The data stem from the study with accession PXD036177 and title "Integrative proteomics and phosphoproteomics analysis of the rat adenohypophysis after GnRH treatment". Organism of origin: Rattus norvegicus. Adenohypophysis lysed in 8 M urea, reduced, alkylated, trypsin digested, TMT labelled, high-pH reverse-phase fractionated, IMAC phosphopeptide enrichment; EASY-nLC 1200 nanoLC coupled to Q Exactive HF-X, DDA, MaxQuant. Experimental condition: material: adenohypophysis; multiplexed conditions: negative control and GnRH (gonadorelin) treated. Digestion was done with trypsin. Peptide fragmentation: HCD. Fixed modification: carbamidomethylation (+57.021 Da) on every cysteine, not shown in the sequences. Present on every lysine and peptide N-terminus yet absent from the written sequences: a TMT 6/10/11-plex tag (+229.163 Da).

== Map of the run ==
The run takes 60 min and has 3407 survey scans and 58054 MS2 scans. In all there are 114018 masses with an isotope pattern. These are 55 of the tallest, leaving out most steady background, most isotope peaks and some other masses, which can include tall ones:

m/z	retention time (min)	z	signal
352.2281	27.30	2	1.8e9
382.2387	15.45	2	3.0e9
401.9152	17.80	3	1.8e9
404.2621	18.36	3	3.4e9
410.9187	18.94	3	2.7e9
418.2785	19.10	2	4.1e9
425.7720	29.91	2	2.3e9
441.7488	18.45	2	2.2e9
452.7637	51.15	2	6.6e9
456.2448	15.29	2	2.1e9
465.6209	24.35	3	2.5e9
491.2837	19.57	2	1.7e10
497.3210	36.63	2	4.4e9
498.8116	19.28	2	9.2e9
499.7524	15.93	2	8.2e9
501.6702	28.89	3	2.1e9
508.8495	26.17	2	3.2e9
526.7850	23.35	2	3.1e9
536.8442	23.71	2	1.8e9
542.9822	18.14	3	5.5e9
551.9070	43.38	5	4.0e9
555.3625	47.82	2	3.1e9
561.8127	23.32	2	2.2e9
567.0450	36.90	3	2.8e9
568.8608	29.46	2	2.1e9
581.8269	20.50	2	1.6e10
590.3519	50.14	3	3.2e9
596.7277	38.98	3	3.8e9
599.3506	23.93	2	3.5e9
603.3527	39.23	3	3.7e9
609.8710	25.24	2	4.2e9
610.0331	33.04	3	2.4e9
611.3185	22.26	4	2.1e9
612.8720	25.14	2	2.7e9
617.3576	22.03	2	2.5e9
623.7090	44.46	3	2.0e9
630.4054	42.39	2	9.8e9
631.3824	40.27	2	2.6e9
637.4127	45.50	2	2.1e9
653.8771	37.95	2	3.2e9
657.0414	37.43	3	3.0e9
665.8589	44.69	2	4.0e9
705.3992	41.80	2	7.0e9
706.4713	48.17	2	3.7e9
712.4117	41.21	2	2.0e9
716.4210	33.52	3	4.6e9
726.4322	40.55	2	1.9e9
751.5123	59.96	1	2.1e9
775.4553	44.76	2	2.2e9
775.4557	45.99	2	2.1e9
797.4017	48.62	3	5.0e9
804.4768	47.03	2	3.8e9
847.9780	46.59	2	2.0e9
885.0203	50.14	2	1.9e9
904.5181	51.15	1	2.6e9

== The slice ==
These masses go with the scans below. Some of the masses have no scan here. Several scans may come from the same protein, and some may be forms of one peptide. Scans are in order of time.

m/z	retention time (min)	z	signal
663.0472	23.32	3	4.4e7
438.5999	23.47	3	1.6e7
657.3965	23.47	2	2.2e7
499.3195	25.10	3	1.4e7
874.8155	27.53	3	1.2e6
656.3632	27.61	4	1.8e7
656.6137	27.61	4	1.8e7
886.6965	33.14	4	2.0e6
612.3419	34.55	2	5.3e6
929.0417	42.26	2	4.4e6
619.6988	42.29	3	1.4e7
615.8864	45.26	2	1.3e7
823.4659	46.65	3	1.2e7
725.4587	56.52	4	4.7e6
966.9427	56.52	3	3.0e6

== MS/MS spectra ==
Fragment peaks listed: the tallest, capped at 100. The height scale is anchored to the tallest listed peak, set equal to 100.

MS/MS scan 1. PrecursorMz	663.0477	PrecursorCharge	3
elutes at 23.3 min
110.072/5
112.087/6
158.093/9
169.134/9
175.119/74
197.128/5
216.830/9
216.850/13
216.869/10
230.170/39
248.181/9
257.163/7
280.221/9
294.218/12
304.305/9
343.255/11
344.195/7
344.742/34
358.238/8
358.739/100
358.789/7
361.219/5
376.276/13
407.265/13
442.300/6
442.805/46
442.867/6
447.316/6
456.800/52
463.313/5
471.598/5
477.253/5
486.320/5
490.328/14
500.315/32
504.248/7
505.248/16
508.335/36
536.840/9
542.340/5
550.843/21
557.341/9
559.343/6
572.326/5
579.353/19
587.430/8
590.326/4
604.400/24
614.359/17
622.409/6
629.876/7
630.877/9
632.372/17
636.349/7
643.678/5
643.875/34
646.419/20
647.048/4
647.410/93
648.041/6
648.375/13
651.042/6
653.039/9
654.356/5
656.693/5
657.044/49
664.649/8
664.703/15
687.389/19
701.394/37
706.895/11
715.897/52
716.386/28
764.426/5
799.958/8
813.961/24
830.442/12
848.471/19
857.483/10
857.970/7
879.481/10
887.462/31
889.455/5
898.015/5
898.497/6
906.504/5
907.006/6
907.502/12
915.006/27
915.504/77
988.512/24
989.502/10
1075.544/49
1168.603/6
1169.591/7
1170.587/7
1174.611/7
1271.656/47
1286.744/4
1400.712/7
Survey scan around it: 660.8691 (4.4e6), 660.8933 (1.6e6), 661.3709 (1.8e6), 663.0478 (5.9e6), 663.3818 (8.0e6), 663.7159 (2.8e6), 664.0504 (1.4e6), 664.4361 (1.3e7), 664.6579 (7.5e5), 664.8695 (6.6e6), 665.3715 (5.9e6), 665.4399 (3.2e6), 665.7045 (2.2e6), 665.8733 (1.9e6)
Assignments: y1 (175.119) | y3 (361.219) | y5 (557.341) | y6 (614.359) | y7 (701.394) | y8 (830.442) | y9 (887.462) | y10 (988.512) | y11 (1075.544) | y12 (1174.611) | y13 (1271.656) | y14 (1400.712) | b1 (587.430) | b1++ (294.218) | b2++ (358.739) | b3++ (407.265) | b4++ (456.800) | b5++ (500.315) | b6++ (550.843) | b7++ (579.353) | b8 (1286.744) | b8++ (643.875) | b9++ (687.389) | b10++ (715.897) | b11++ (764.426) | b12++ (813.961) | b13++ (857.483) | b14++ (907.006) | y1-NH3 (158.093) | y2-NH3 (257.163) | y3-NH3 (344.195) | b10-H2O++ (706.895) | b13-H2O++ (848.471) | b14-H2O++ (898.015) | b14-NH3++ (898.497) | p-H2O+++ (657.044) | int. PV-CO (169.134) | int. PV (197.128) | R-NH3 immonium (112.087) | intact tag (230.170) | b14++ iso1 (907.502)
Ranked matches: {"KEPVSTGESGPVSVR": "firm, 99%"}

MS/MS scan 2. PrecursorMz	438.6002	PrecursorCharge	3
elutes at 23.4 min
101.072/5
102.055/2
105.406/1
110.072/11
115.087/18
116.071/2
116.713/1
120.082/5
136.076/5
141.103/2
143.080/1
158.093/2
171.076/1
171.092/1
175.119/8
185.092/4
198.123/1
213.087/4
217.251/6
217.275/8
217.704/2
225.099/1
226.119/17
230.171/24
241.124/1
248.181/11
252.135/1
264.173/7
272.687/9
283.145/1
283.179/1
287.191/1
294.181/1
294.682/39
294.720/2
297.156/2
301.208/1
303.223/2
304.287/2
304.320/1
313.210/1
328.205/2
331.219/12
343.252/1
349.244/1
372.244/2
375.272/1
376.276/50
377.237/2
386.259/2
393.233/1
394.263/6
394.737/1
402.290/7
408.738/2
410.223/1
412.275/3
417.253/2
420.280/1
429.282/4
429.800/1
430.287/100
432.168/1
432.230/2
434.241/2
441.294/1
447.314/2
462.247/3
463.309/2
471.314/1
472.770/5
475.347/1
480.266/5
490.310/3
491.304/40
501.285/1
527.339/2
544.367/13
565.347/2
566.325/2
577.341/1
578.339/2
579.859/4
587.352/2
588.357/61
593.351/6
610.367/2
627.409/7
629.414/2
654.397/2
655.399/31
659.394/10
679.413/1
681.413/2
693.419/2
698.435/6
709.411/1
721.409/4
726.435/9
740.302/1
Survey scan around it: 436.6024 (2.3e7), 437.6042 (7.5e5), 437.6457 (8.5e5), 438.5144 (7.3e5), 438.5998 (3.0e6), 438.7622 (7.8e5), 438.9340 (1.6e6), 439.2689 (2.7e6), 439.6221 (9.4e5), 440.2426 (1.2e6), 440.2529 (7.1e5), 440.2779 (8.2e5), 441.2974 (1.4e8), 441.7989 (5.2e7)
Assignments: y1 (376.276) | y2 (491.304) | y3 (588.357) | y3++ (294.682) | y4 (659.394) | b1 (331.219) | b2 (430.287) | b3 (527.339) | b4 (655.399) | b5 (726.435) | y6-NH3++ (434.241) | b2-H2O (412.275) | b5-NH3 (709.411) | a1 (303.223) | a2 (402.290) | a4 (627.409) | int. PD-CO (185.092) | int. PQ-CO (198.123) | int. PD (213.087) | int. PQ (226.119) | int. PQA (297.156) | Q immonium (101.072) | intact tag (230.171)
Ranked matches: {"TVPQAPDK": "firm, 99%"}

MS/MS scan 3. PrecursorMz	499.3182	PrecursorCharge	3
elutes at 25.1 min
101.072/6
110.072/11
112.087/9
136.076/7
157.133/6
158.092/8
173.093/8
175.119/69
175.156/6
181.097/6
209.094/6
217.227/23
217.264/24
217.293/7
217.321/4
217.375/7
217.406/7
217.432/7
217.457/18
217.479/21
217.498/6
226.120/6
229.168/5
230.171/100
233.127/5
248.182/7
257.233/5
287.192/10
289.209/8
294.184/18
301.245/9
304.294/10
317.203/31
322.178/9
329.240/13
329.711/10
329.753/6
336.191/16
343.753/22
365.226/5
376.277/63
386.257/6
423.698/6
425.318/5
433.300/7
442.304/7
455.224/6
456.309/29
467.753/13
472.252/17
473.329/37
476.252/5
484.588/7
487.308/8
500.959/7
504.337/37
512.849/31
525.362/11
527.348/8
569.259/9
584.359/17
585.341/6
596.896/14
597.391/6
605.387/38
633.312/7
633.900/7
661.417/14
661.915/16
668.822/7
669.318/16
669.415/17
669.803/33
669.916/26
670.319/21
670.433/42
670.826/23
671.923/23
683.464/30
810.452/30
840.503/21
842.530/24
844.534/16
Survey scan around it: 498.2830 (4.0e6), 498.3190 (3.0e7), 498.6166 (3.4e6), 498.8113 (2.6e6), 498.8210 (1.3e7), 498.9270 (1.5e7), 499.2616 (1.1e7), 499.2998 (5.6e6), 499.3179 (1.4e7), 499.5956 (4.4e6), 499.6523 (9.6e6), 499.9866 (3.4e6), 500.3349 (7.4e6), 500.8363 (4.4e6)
Assignments: y1 (175.119) | y4 (472.252) | y5 (585.341) | y7 (810.452) | y8++ (584.359) | b1 (329.240) | b2++ (343.753) | b4++ (456.309) | b5++ (512.849) | b7++ (596.896) | b8++ (661.417) | y1-NH3 (158.092) | y4-NH3 (455.224) | b5-NH3++ (504.337) | a1 (301.245) | Q immonium (101.072) | R-NH3 immonium (112.087) | intact tag (230.171) | b8++ iso1 (661.915)
Ranked matches: {"VKPQIPAER": "firm, 99%"}

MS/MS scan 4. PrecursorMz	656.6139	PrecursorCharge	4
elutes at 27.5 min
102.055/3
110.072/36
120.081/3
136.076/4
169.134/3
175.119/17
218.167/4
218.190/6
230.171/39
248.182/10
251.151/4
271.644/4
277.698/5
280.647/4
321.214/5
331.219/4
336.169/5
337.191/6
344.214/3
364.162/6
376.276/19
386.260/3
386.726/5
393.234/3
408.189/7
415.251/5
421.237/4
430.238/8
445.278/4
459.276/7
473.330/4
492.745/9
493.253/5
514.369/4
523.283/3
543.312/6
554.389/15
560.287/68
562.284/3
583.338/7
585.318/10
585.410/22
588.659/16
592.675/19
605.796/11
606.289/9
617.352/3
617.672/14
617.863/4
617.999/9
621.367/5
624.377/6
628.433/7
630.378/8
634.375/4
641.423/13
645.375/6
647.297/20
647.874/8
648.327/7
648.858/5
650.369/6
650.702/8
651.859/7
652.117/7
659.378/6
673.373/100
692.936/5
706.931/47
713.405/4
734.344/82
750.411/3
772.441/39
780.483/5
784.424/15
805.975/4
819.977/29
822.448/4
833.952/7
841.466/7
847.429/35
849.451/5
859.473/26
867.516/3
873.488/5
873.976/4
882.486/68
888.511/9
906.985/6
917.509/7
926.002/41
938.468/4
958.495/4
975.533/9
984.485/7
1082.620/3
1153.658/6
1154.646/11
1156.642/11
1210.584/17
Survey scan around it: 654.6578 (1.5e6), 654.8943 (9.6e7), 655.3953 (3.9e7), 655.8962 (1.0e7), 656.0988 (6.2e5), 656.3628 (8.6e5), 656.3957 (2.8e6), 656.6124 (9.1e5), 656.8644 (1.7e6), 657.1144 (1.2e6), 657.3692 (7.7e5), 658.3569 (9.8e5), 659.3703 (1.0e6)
Assignments: y1 (175.119) | y5++ (280.647) | y7 (734.344) | y8 (847.429) | y9 (984.485) | y9++ (492.745) | y11 (1210.584) | y11++ (605.796) | y12++ (784.424) | y12+++ (523.283) | y13++ (833.952) | y14++ (882.486) | y14+++ (588.659) | y15++ (926.002) | y15+++ (617.672) | y16++ (975.533) | b1 (344.214) | b3 (560.287) | b4 (673.373) | b5 (772.441) | b6 (859.473) | b9++ (706.931) | b11++ (819.977) | b12++ (888.511) | b12+++ (592.675) | b14+++ (659.378) | y14-H2O++ (873.488) | y14-NH3++ (873.976) | b6-H2O (841.466) | a4 (645.375) | p-H2O++++ (651.859) | int. HL (251.151) | int. PEH (364.162) | int. PVK (554.389) | int. SPVK (641.423) | int. PVKPE (780.483) | E immonium (102.055) | H immonium (110.072) | intact tag (230.171)
Ranked matches: {"NSELVSPVKPEHLSSGQAER as its M+1 isotope": "firm, 99%"}

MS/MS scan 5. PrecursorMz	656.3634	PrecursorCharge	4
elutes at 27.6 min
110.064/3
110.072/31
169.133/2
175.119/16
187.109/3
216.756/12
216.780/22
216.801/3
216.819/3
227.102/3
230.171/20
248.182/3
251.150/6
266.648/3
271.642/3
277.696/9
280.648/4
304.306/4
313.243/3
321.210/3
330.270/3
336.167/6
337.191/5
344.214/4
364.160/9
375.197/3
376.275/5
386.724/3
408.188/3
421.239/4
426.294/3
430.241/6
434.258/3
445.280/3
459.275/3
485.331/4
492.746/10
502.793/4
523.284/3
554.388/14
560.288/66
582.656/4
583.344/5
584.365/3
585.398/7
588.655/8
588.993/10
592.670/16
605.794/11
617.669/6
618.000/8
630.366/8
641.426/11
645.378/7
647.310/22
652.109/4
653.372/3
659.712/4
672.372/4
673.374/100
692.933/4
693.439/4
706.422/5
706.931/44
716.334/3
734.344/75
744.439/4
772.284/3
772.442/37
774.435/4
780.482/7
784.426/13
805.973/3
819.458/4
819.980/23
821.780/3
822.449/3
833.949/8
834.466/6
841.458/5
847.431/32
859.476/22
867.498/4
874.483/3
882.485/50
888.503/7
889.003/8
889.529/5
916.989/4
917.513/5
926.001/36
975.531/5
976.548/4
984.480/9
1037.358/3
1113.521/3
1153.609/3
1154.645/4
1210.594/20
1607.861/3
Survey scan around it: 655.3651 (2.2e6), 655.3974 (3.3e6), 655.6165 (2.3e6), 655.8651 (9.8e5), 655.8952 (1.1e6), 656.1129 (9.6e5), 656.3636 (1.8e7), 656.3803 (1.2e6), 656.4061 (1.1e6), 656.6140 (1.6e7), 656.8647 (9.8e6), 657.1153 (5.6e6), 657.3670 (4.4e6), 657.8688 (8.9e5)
Assignments: y1 (175.119) | y3 (375.197) | y5++ (280.648) | y6 (647.310) | y7 (734.344) | y8 (847.431) | y9 (984.480) | y9++ (492.746) | y10 (1113.521) | y11 (1210.594) | y11++ (605.794) | y12++ (784.426) | y12+++ (523.284) | y13++ (833.949) | y14++ (882.485) | y14+++ (588.655) | y15++ (926.001) | y15+++ (617.669) | y16++ (975.531) | b1 (344.214) | b3 (560.288) | b4 (673.374) | b5 (772.442) | b6 (859.476) | b9++ (706.931) | b11++ (819.980) | b12++ (888.503) | b12+++ (592.670) | b13+++ (630.366) | y5-H2O++ (271.642) | y7-H2O (716.334) | y15-H2O++ (916.989) | b6-H2O (841.458) | a4 (645.378) | p-NH3++++ (652.109) | int. VS (187.109) | int. PE (227.102) | int. HL (251.150) | int. PEH (364.160) | int. PVK (554.388) | int. KPE (584.365) | int. PVKPE (780.482) | H immonium (110.072) | intact tag (230.171) | y14+++ iso1 (588.993) | y15+++ iso1 (618.000) | b12++ iso1 (889.003)
Ranked matches: {"NSELVSPVKPEHLSSGQAER": "firm, 99%"}

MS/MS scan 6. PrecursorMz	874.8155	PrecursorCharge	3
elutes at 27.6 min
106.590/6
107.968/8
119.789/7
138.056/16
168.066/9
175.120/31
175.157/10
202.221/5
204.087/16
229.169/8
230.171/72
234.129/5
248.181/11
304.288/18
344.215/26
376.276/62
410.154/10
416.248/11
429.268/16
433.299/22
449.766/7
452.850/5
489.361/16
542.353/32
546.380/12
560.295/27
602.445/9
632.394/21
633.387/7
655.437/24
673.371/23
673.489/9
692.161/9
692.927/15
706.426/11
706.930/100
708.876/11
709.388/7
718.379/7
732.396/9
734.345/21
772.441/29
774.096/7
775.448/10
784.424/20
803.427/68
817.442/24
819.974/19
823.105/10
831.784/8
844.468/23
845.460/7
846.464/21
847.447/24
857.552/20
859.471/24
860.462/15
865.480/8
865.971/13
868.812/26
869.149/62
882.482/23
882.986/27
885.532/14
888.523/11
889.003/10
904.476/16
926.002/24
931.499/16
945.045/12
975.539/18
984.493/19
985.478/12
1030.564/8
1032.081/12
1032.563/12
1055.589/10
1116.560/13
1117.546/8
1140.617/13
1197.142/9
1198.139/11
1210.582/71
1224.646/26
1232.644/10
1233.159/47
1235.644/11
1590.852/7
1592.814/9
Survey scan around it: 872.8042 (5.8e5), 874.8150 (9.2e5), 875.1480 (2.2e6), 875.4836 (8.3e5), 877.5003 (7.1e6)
The same neutral mass as scan 5, at another charge and at about the same time. Shared peaks include that scan's y1, y7, y9, y11, y12++, y14++, y15++ and y16++.
Assignments: y1 (175.120) | y7 (734.345) | y9 (984.493) | y11 (1210.582) | y12++ (784.424) | y14++ (882.482) | y15++ (926.002) | y16++ (975.539) | b1 (344.215) | b3 (560.295) | b4 (673.371) | b5 (772.441) | b6 (859.471) | b8 (1055.589) | b9++ (706.930) | b11++ (819.974) | b12++ (888.523) | b13++ (945.045) | b15++ (1032.081) | b19++ (1224.646) | p-H2O+++ (868.812) | p-NH3+++ (869.149) | intact tag (230.171) | y14++ iso1 (882.986)
Ranked matches: {"NSELVSPVKPEHLSSGQAER": "firm, 99%"}

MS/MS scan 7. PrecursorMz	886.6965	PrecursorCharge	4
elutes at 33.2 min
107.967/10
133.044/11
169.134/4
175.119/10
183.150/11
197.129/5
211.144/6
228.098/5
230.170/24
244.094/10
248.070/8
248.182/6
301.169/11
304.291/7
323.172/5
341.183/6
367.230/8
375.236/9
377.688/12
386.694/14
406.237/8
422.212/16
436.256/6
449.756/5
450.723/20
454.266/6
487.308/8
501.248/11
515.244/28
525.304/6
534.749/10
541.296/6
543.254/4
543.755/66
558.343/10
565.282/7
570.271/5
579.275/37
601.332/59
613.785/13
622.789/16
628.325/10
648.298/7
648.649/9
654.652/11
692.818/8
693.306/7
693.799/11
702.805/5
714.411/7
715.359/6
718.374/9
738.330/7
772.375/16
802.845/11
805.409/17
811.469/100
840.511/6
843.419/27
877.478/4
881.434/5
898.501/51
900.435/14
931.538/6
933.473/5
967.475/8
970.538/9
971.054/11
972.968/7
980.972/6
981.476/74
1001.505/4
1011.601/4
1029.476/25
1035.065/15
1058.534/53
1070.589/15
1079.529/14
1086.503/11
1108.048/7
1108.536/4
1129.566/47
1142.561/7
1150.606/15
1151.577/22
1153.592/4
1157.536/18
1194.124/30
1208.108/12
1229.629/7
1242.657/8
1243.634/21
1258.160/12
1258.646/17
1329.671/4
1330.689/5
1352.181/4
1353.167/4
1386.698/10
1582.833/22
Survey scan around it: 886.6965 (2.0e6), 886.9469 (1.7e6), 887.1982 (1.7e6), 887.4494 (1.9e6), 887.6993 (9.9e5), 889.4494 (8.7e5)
Assignments: y1 (175.119) | y3 (375.236) | y5 (601.332) | y5++ (301.169) | y6 (714.411) | y7 (811.469) | y7++ (406.237) | y8 (898.501) | y8++ (449.756) | y9 (1058.534) | y10 (1129.566) | y10++ (565.282) | y11 (1242.657) | y12 (1329.671) | y13 (1386.698) | y15 (1582.833) | y16++ (970.538) | y17++ (1035.065) | y18++ (1070.589) | y19++ (1150.606) | y20++ (1194.124) | y21++ (1229.629) | y22++ (1258.160) | b1 (367.230) | b2 (454.266) | b3 (541.296) | b4 (628.325) | b5 (715.359) | b6 (772.375) | b6++ (386.694) | b7 (843.419) | b7++ (422.212) | b8 (900.435) | b8++ (450.723) | b9 (1029.476) | b9++ (515.244) | b10 (1086.503) | b10++ (543.755) | b11 (1157.536) | b11++ (579.275) | b12++ (622.789) | b13++ (702.805) | b14++ (738.330) | b15++ (802.845) | b16++ (981.476) | b16+++ (654.652) | b18++ (1079.529) | b19++ (1108.048) | b20++ (1151.577) | b21++ (1208.108) | b22++ (1243.634) | b2-H2O (436.256) | b6-H2O++ (377.688) | b10-H2O++ (534.749) | b11-H2O++ (570.271) | b12-H2O++ (613.785) | b13-H2O++ (693.799) | b16-NH3++ (972.968) | b20-H2O++ (1142.561) | int. PV-CO (169.134) | int. PL-CO (183.150) | int. PV (197.129) | int. PL (211.144) | int. GEG (244.094) | int. SC (248.070) | int. PVGS (341.183) | int. EK (487.308) | int. PVGSLA (525.304) | int. AEK (558.343) | int. CAEK (718.374) | C(cam) immonium (133.044) | intact tag (230.170)
Ranked matches: {"HSSSSGAGEGASCAEKPVGSLACSPLPETVR": "firm, 99%"}

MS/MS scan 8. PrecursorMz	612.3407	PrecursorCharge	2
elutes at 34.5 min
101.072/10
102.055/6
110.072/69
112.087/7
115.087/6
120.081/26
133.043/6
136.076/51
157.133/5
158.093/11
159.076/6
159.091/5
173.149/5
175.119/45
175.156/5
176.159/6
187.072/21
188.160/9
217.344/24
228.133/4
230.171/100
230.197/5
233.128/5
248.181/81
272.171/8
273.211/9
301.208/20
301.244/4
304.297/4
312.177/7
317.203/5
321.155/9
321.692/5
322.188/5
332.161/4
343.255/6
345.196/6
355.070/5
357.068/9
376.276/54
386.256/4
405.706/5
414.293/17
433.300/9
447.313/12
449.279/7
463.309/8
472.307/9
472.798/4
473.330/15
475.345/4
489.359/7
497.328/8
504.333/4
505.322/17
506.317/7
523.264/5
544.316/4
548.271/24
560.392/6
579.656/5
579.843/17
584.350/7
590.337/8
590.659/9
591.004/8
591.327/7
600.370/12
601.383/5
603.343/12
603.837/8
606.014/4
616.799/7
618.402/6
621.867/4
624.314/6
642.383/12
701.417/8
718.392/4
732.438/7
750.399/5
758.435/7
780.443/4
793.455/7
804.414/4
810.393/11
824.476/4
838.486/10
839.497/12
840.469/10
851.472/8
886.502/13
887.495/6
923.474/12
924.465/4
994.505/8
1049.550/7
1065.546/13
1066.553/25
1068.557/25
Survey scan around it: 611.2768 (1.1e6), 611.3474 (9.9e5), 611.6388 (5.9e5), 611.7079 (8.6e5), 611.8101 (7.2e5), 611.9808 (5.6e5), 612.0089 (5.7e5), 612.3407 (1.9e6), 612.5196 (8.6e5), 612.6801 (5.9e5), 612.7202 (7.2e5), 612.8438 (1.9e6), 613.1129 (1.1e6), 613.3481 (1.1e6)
Assignments: y1 (175.119) | y4 (523.264) | y5 (624.314) | y6 (810.393) | y7 (923.474) | b1 (301.208) | b2 (414.293) | b3 (600.370) | b4 (701.417) | b5 (758.435) | b6 (886.502) | b7 (1049.550) | y1-NH3 (158.093) | y2-NH3 (321.155) | a1 (273.211) | p-H2O++ (603.343) | p-NH3++ (603.837) | Q immonium (101.072) | R-NH3 immonium (112.087) | Y immonium (136.076) | W immonium (159.091) | intact tag (230.171)
Ranked matches: {"ALWTGQYR": "firm, 99%"}

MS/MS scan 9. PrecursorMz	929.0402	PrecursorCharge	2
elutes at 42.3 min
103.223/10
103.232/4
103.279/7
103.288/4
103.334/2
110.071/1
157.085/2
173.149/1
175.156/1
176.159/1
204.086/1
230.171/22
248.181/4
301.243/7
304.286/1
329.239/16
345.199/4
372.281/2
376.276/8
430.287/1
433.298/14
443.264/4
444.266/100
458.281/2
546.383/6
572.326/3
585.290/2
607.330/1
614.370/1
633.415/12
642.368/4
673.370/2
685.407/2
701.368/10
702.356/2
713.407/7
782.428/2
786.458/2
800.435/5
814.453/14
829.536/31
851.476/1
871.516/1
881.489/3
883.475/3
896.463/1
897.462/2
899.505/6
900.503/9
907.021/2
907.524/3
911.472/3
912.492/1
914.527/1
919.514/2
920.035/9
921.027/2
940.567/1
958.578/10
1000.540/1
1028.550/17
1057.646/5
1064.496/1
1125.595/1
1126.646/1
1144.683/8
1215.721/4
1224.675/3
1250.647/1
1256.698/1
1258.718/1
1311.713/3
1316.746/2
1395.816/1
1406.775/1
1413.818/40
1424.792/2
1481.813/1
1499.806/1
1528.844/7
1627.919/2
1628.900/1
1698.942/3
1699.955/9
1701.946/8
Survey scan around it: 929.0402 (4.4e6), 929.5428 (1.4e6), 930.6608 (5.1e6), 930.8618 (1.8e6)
Assignments: y1 (376.276) | y2 (433.298) | y3 (546.383) | y4 (633.415) | y6 (829.536) | y7 (958.578) | y8 (1057.646) | y9 (1144.683) | y10 (1215.721) | y12 (1413.818) | y13 (1528.844) | b1 (329.239) | b2 (444.266) | b4 (642.368) | b5 (713.407) | b6 (800.435) | b7 (899.505) | b8 (1028.550) | b9 (1125.595) | b10 (1224.675) | b11 (1311.713) | b12 (1424.792) | b13 (1481.813) | y7-H2O (940.567) | y12-H2O (1395.816) | b6-H2O (782.428) | b7-H2O (881.489) | b12-H2O (1406.775) | a1 (301.243) | a4 (614.370) | a5 (685.407) | a7 (871.516) | p-H2O++ (920.035) | int. PTASVE (585.290) | intact tag (230.171)
Ranked matches: {"VDPTASVEPVSLGK": "firm, 99%"}

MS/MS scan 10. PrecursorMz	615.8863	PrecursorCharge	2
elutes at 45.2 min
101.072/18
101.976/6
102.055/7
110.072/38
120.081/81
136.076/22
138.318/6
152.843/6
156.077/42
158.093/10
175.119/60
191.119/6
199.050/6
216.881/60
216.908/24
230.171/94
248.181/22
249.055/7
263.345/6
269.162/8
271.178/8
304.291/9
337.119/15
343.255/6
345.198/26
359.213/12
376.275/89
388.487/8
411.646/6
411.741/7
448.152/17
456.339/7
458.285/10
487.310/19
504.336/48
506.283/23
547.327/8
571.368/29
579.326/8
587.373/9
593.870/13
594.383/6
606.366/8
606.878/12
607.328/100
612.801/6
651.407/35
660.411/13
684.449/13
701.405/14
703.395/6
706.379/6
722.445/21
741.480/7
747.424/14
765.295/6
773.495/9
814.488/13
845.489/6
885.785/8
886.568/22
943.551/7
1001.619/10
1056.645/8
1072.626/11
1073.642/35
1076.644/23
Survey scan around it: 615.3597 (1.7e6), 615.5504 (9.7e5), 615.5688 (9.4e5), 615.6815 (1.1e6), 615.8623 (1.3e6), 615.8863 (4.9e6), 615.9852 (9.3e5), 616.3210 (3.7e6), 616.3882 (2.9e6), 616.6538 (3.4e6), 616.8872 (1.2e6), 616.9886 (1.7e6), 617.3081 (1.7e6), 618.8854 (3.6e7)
Assignments: y1 (175.119) | y5 (547.327) | y6 (660.411) | y7 (773.495) | y8 (886.568) | b1 (345.198) | b2 (458.285) | b3 (571.368) | b4 (684.449) | b5 (741.480) | b7 (943.551) | b8 (1056.645) | y1-NH3 (158.093) | y2-NH3 (271.178) | p-H2O++ (606.878) | intact tag (230.171)
Ranked matches: {"DLLLGTTLR": "firm, 99%"}

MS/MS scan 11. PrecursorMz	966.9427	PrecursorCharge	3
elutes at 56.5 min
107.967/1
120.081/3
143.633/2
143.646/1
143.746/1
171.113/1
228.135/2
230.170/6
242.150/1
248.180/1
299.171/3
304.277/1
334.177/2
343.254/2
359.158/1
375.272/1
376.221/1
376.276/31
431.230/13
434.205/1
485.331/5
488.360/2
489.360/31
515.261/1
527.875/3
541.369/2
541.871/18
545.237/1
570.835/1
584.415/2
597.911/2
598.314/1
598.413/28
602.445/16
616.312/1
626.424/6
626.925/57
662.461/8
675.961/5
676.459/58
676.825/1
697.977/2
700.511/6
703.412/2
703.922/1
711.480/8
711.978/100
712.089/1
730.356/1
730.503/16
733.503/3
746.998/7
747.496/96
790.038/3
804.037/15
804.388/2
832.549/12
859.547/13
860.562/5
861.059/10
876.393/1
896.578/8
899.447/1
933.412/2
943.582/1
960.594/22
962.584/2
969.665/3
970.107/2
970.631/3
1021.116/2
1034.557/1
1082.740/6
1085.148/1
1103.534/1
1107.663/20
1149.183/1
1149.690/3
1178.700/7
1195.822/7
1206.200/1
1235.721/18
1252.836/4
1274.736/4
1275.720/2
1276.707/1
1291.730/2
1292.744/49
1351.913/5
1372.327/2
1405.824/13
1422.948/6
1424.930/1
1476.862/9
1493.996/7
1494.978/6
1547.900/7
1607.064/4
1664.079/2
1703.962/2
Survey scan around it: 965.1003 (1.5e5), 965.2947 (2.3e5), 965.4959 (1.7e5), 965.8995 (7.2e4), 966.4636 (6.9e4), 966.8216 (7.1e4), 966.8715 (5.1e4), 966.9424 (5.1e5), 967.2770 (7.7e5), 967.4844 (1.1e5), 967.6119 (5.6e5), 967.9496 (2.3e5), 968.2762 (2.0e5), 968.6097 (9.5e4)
Assignments: y1 (376.276) | y2 (489.360) | y3 (602.445) | y4 (730.503) | y5 (859.547) | y6 (960.594) | y7 (1107.663) | y8 (1178.700) | y9 (1235.721) | y10 (1292.744) | y11 (1405.824) | y11++ (703.412) | y12 (1476.862) | y13 (1547.900) | b1 (343.254) | b2 (700.511) | b5++ (485.331) | b6 (1082.740) | b6++ (541.871) | b7 (1195.822) | b7++ (598.413) | b8 (1252.836) | b8++ (626.925) | b9 (1351.913) | b9++ (676.459) | b10 (1422.948) | b10++ (711.978) | b11 (1493.996) | b11++ (747.496) | b12 (1607.064) | b12++ (804.037) | b13 (1664.079) | b13++ (832.549) | b14++ (861.059) | b15++ (896.578) | b16++ (970.107) | b18++ (1085.148) | b19++ (1149.183) | y10-H2O (1274.736) | y10-NH3 (1275.720) | int. IG (171.113) | int. GVA (228.135) | int. QI (242.150) | int. GVAA (299.171) | int. TEQ (359.158) | F immonium (120.081) | intact tag (230.170) | b19++ iso1 (1149.690)
Ranked matches: {"IKPTALIGVAAIGGAFTEQILK": "firm, 99%"}

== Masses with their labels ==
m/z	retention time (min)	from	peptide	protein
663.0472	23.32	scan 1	KEPVSTGESGPVSVR	Gprin1
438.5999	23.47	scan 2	TVPQAPDK	Gprin1
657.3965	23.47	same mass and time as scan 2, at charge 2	TVPQAPDK	Gprin1
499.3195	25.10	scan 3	VKPQIPAER	Usp8
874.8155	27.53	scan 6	NSELVSPVKPEHLSSGQAER	Gprin1
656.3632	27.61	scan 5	NSELVSPVKPEHLSSGQAER	Gprin1
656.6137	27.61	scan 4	NSELVSPVKPEHLSSGQAER as its M+1 isotope	Gprin1
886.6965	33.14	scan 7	HSSSSGAGEGASCAEKPVGSLACSPLPETVR	Gprin1
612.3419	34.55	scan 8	ALWTGQYR	Usp8
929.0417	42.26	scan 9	VDPTASVEPVSLGK	Gprin1
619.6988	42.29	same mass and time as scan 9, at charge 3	VDPTASVEPVSLGK	Gprin1
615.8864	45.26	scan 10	DLLLGTTLR	Usp8
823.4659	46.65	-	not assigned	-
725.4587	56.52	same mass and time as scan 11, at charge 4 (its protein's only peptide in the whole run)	IKPTALIGVAAIGGAFTEQILK	Me1 (rests on one peptide)
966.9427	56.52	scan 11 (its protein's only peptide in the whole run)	IKPTALIGVAAIGGAFTEQILK	Me1 (rests on one peptide)

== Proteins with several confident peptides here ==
- Scans 1, 2, 4, 5, 6, 7 and 9: 5 peptides of G protein-regulated inducer of neurite outgrowth 1 (Gprin1, A0A8I6AJM0). These scans cover residues 29-59, 297-311, 350-369, 584-597 and 618-625 of its 914 residues.
- Scans 3, 8 and 10: 3 peptides of Ubiquitin carboxyl-terminal hydrolase 8 (Usp8, D3ZN39). These scans cover residues 267-275, 661-669 and 799-806 of its 1081 residues.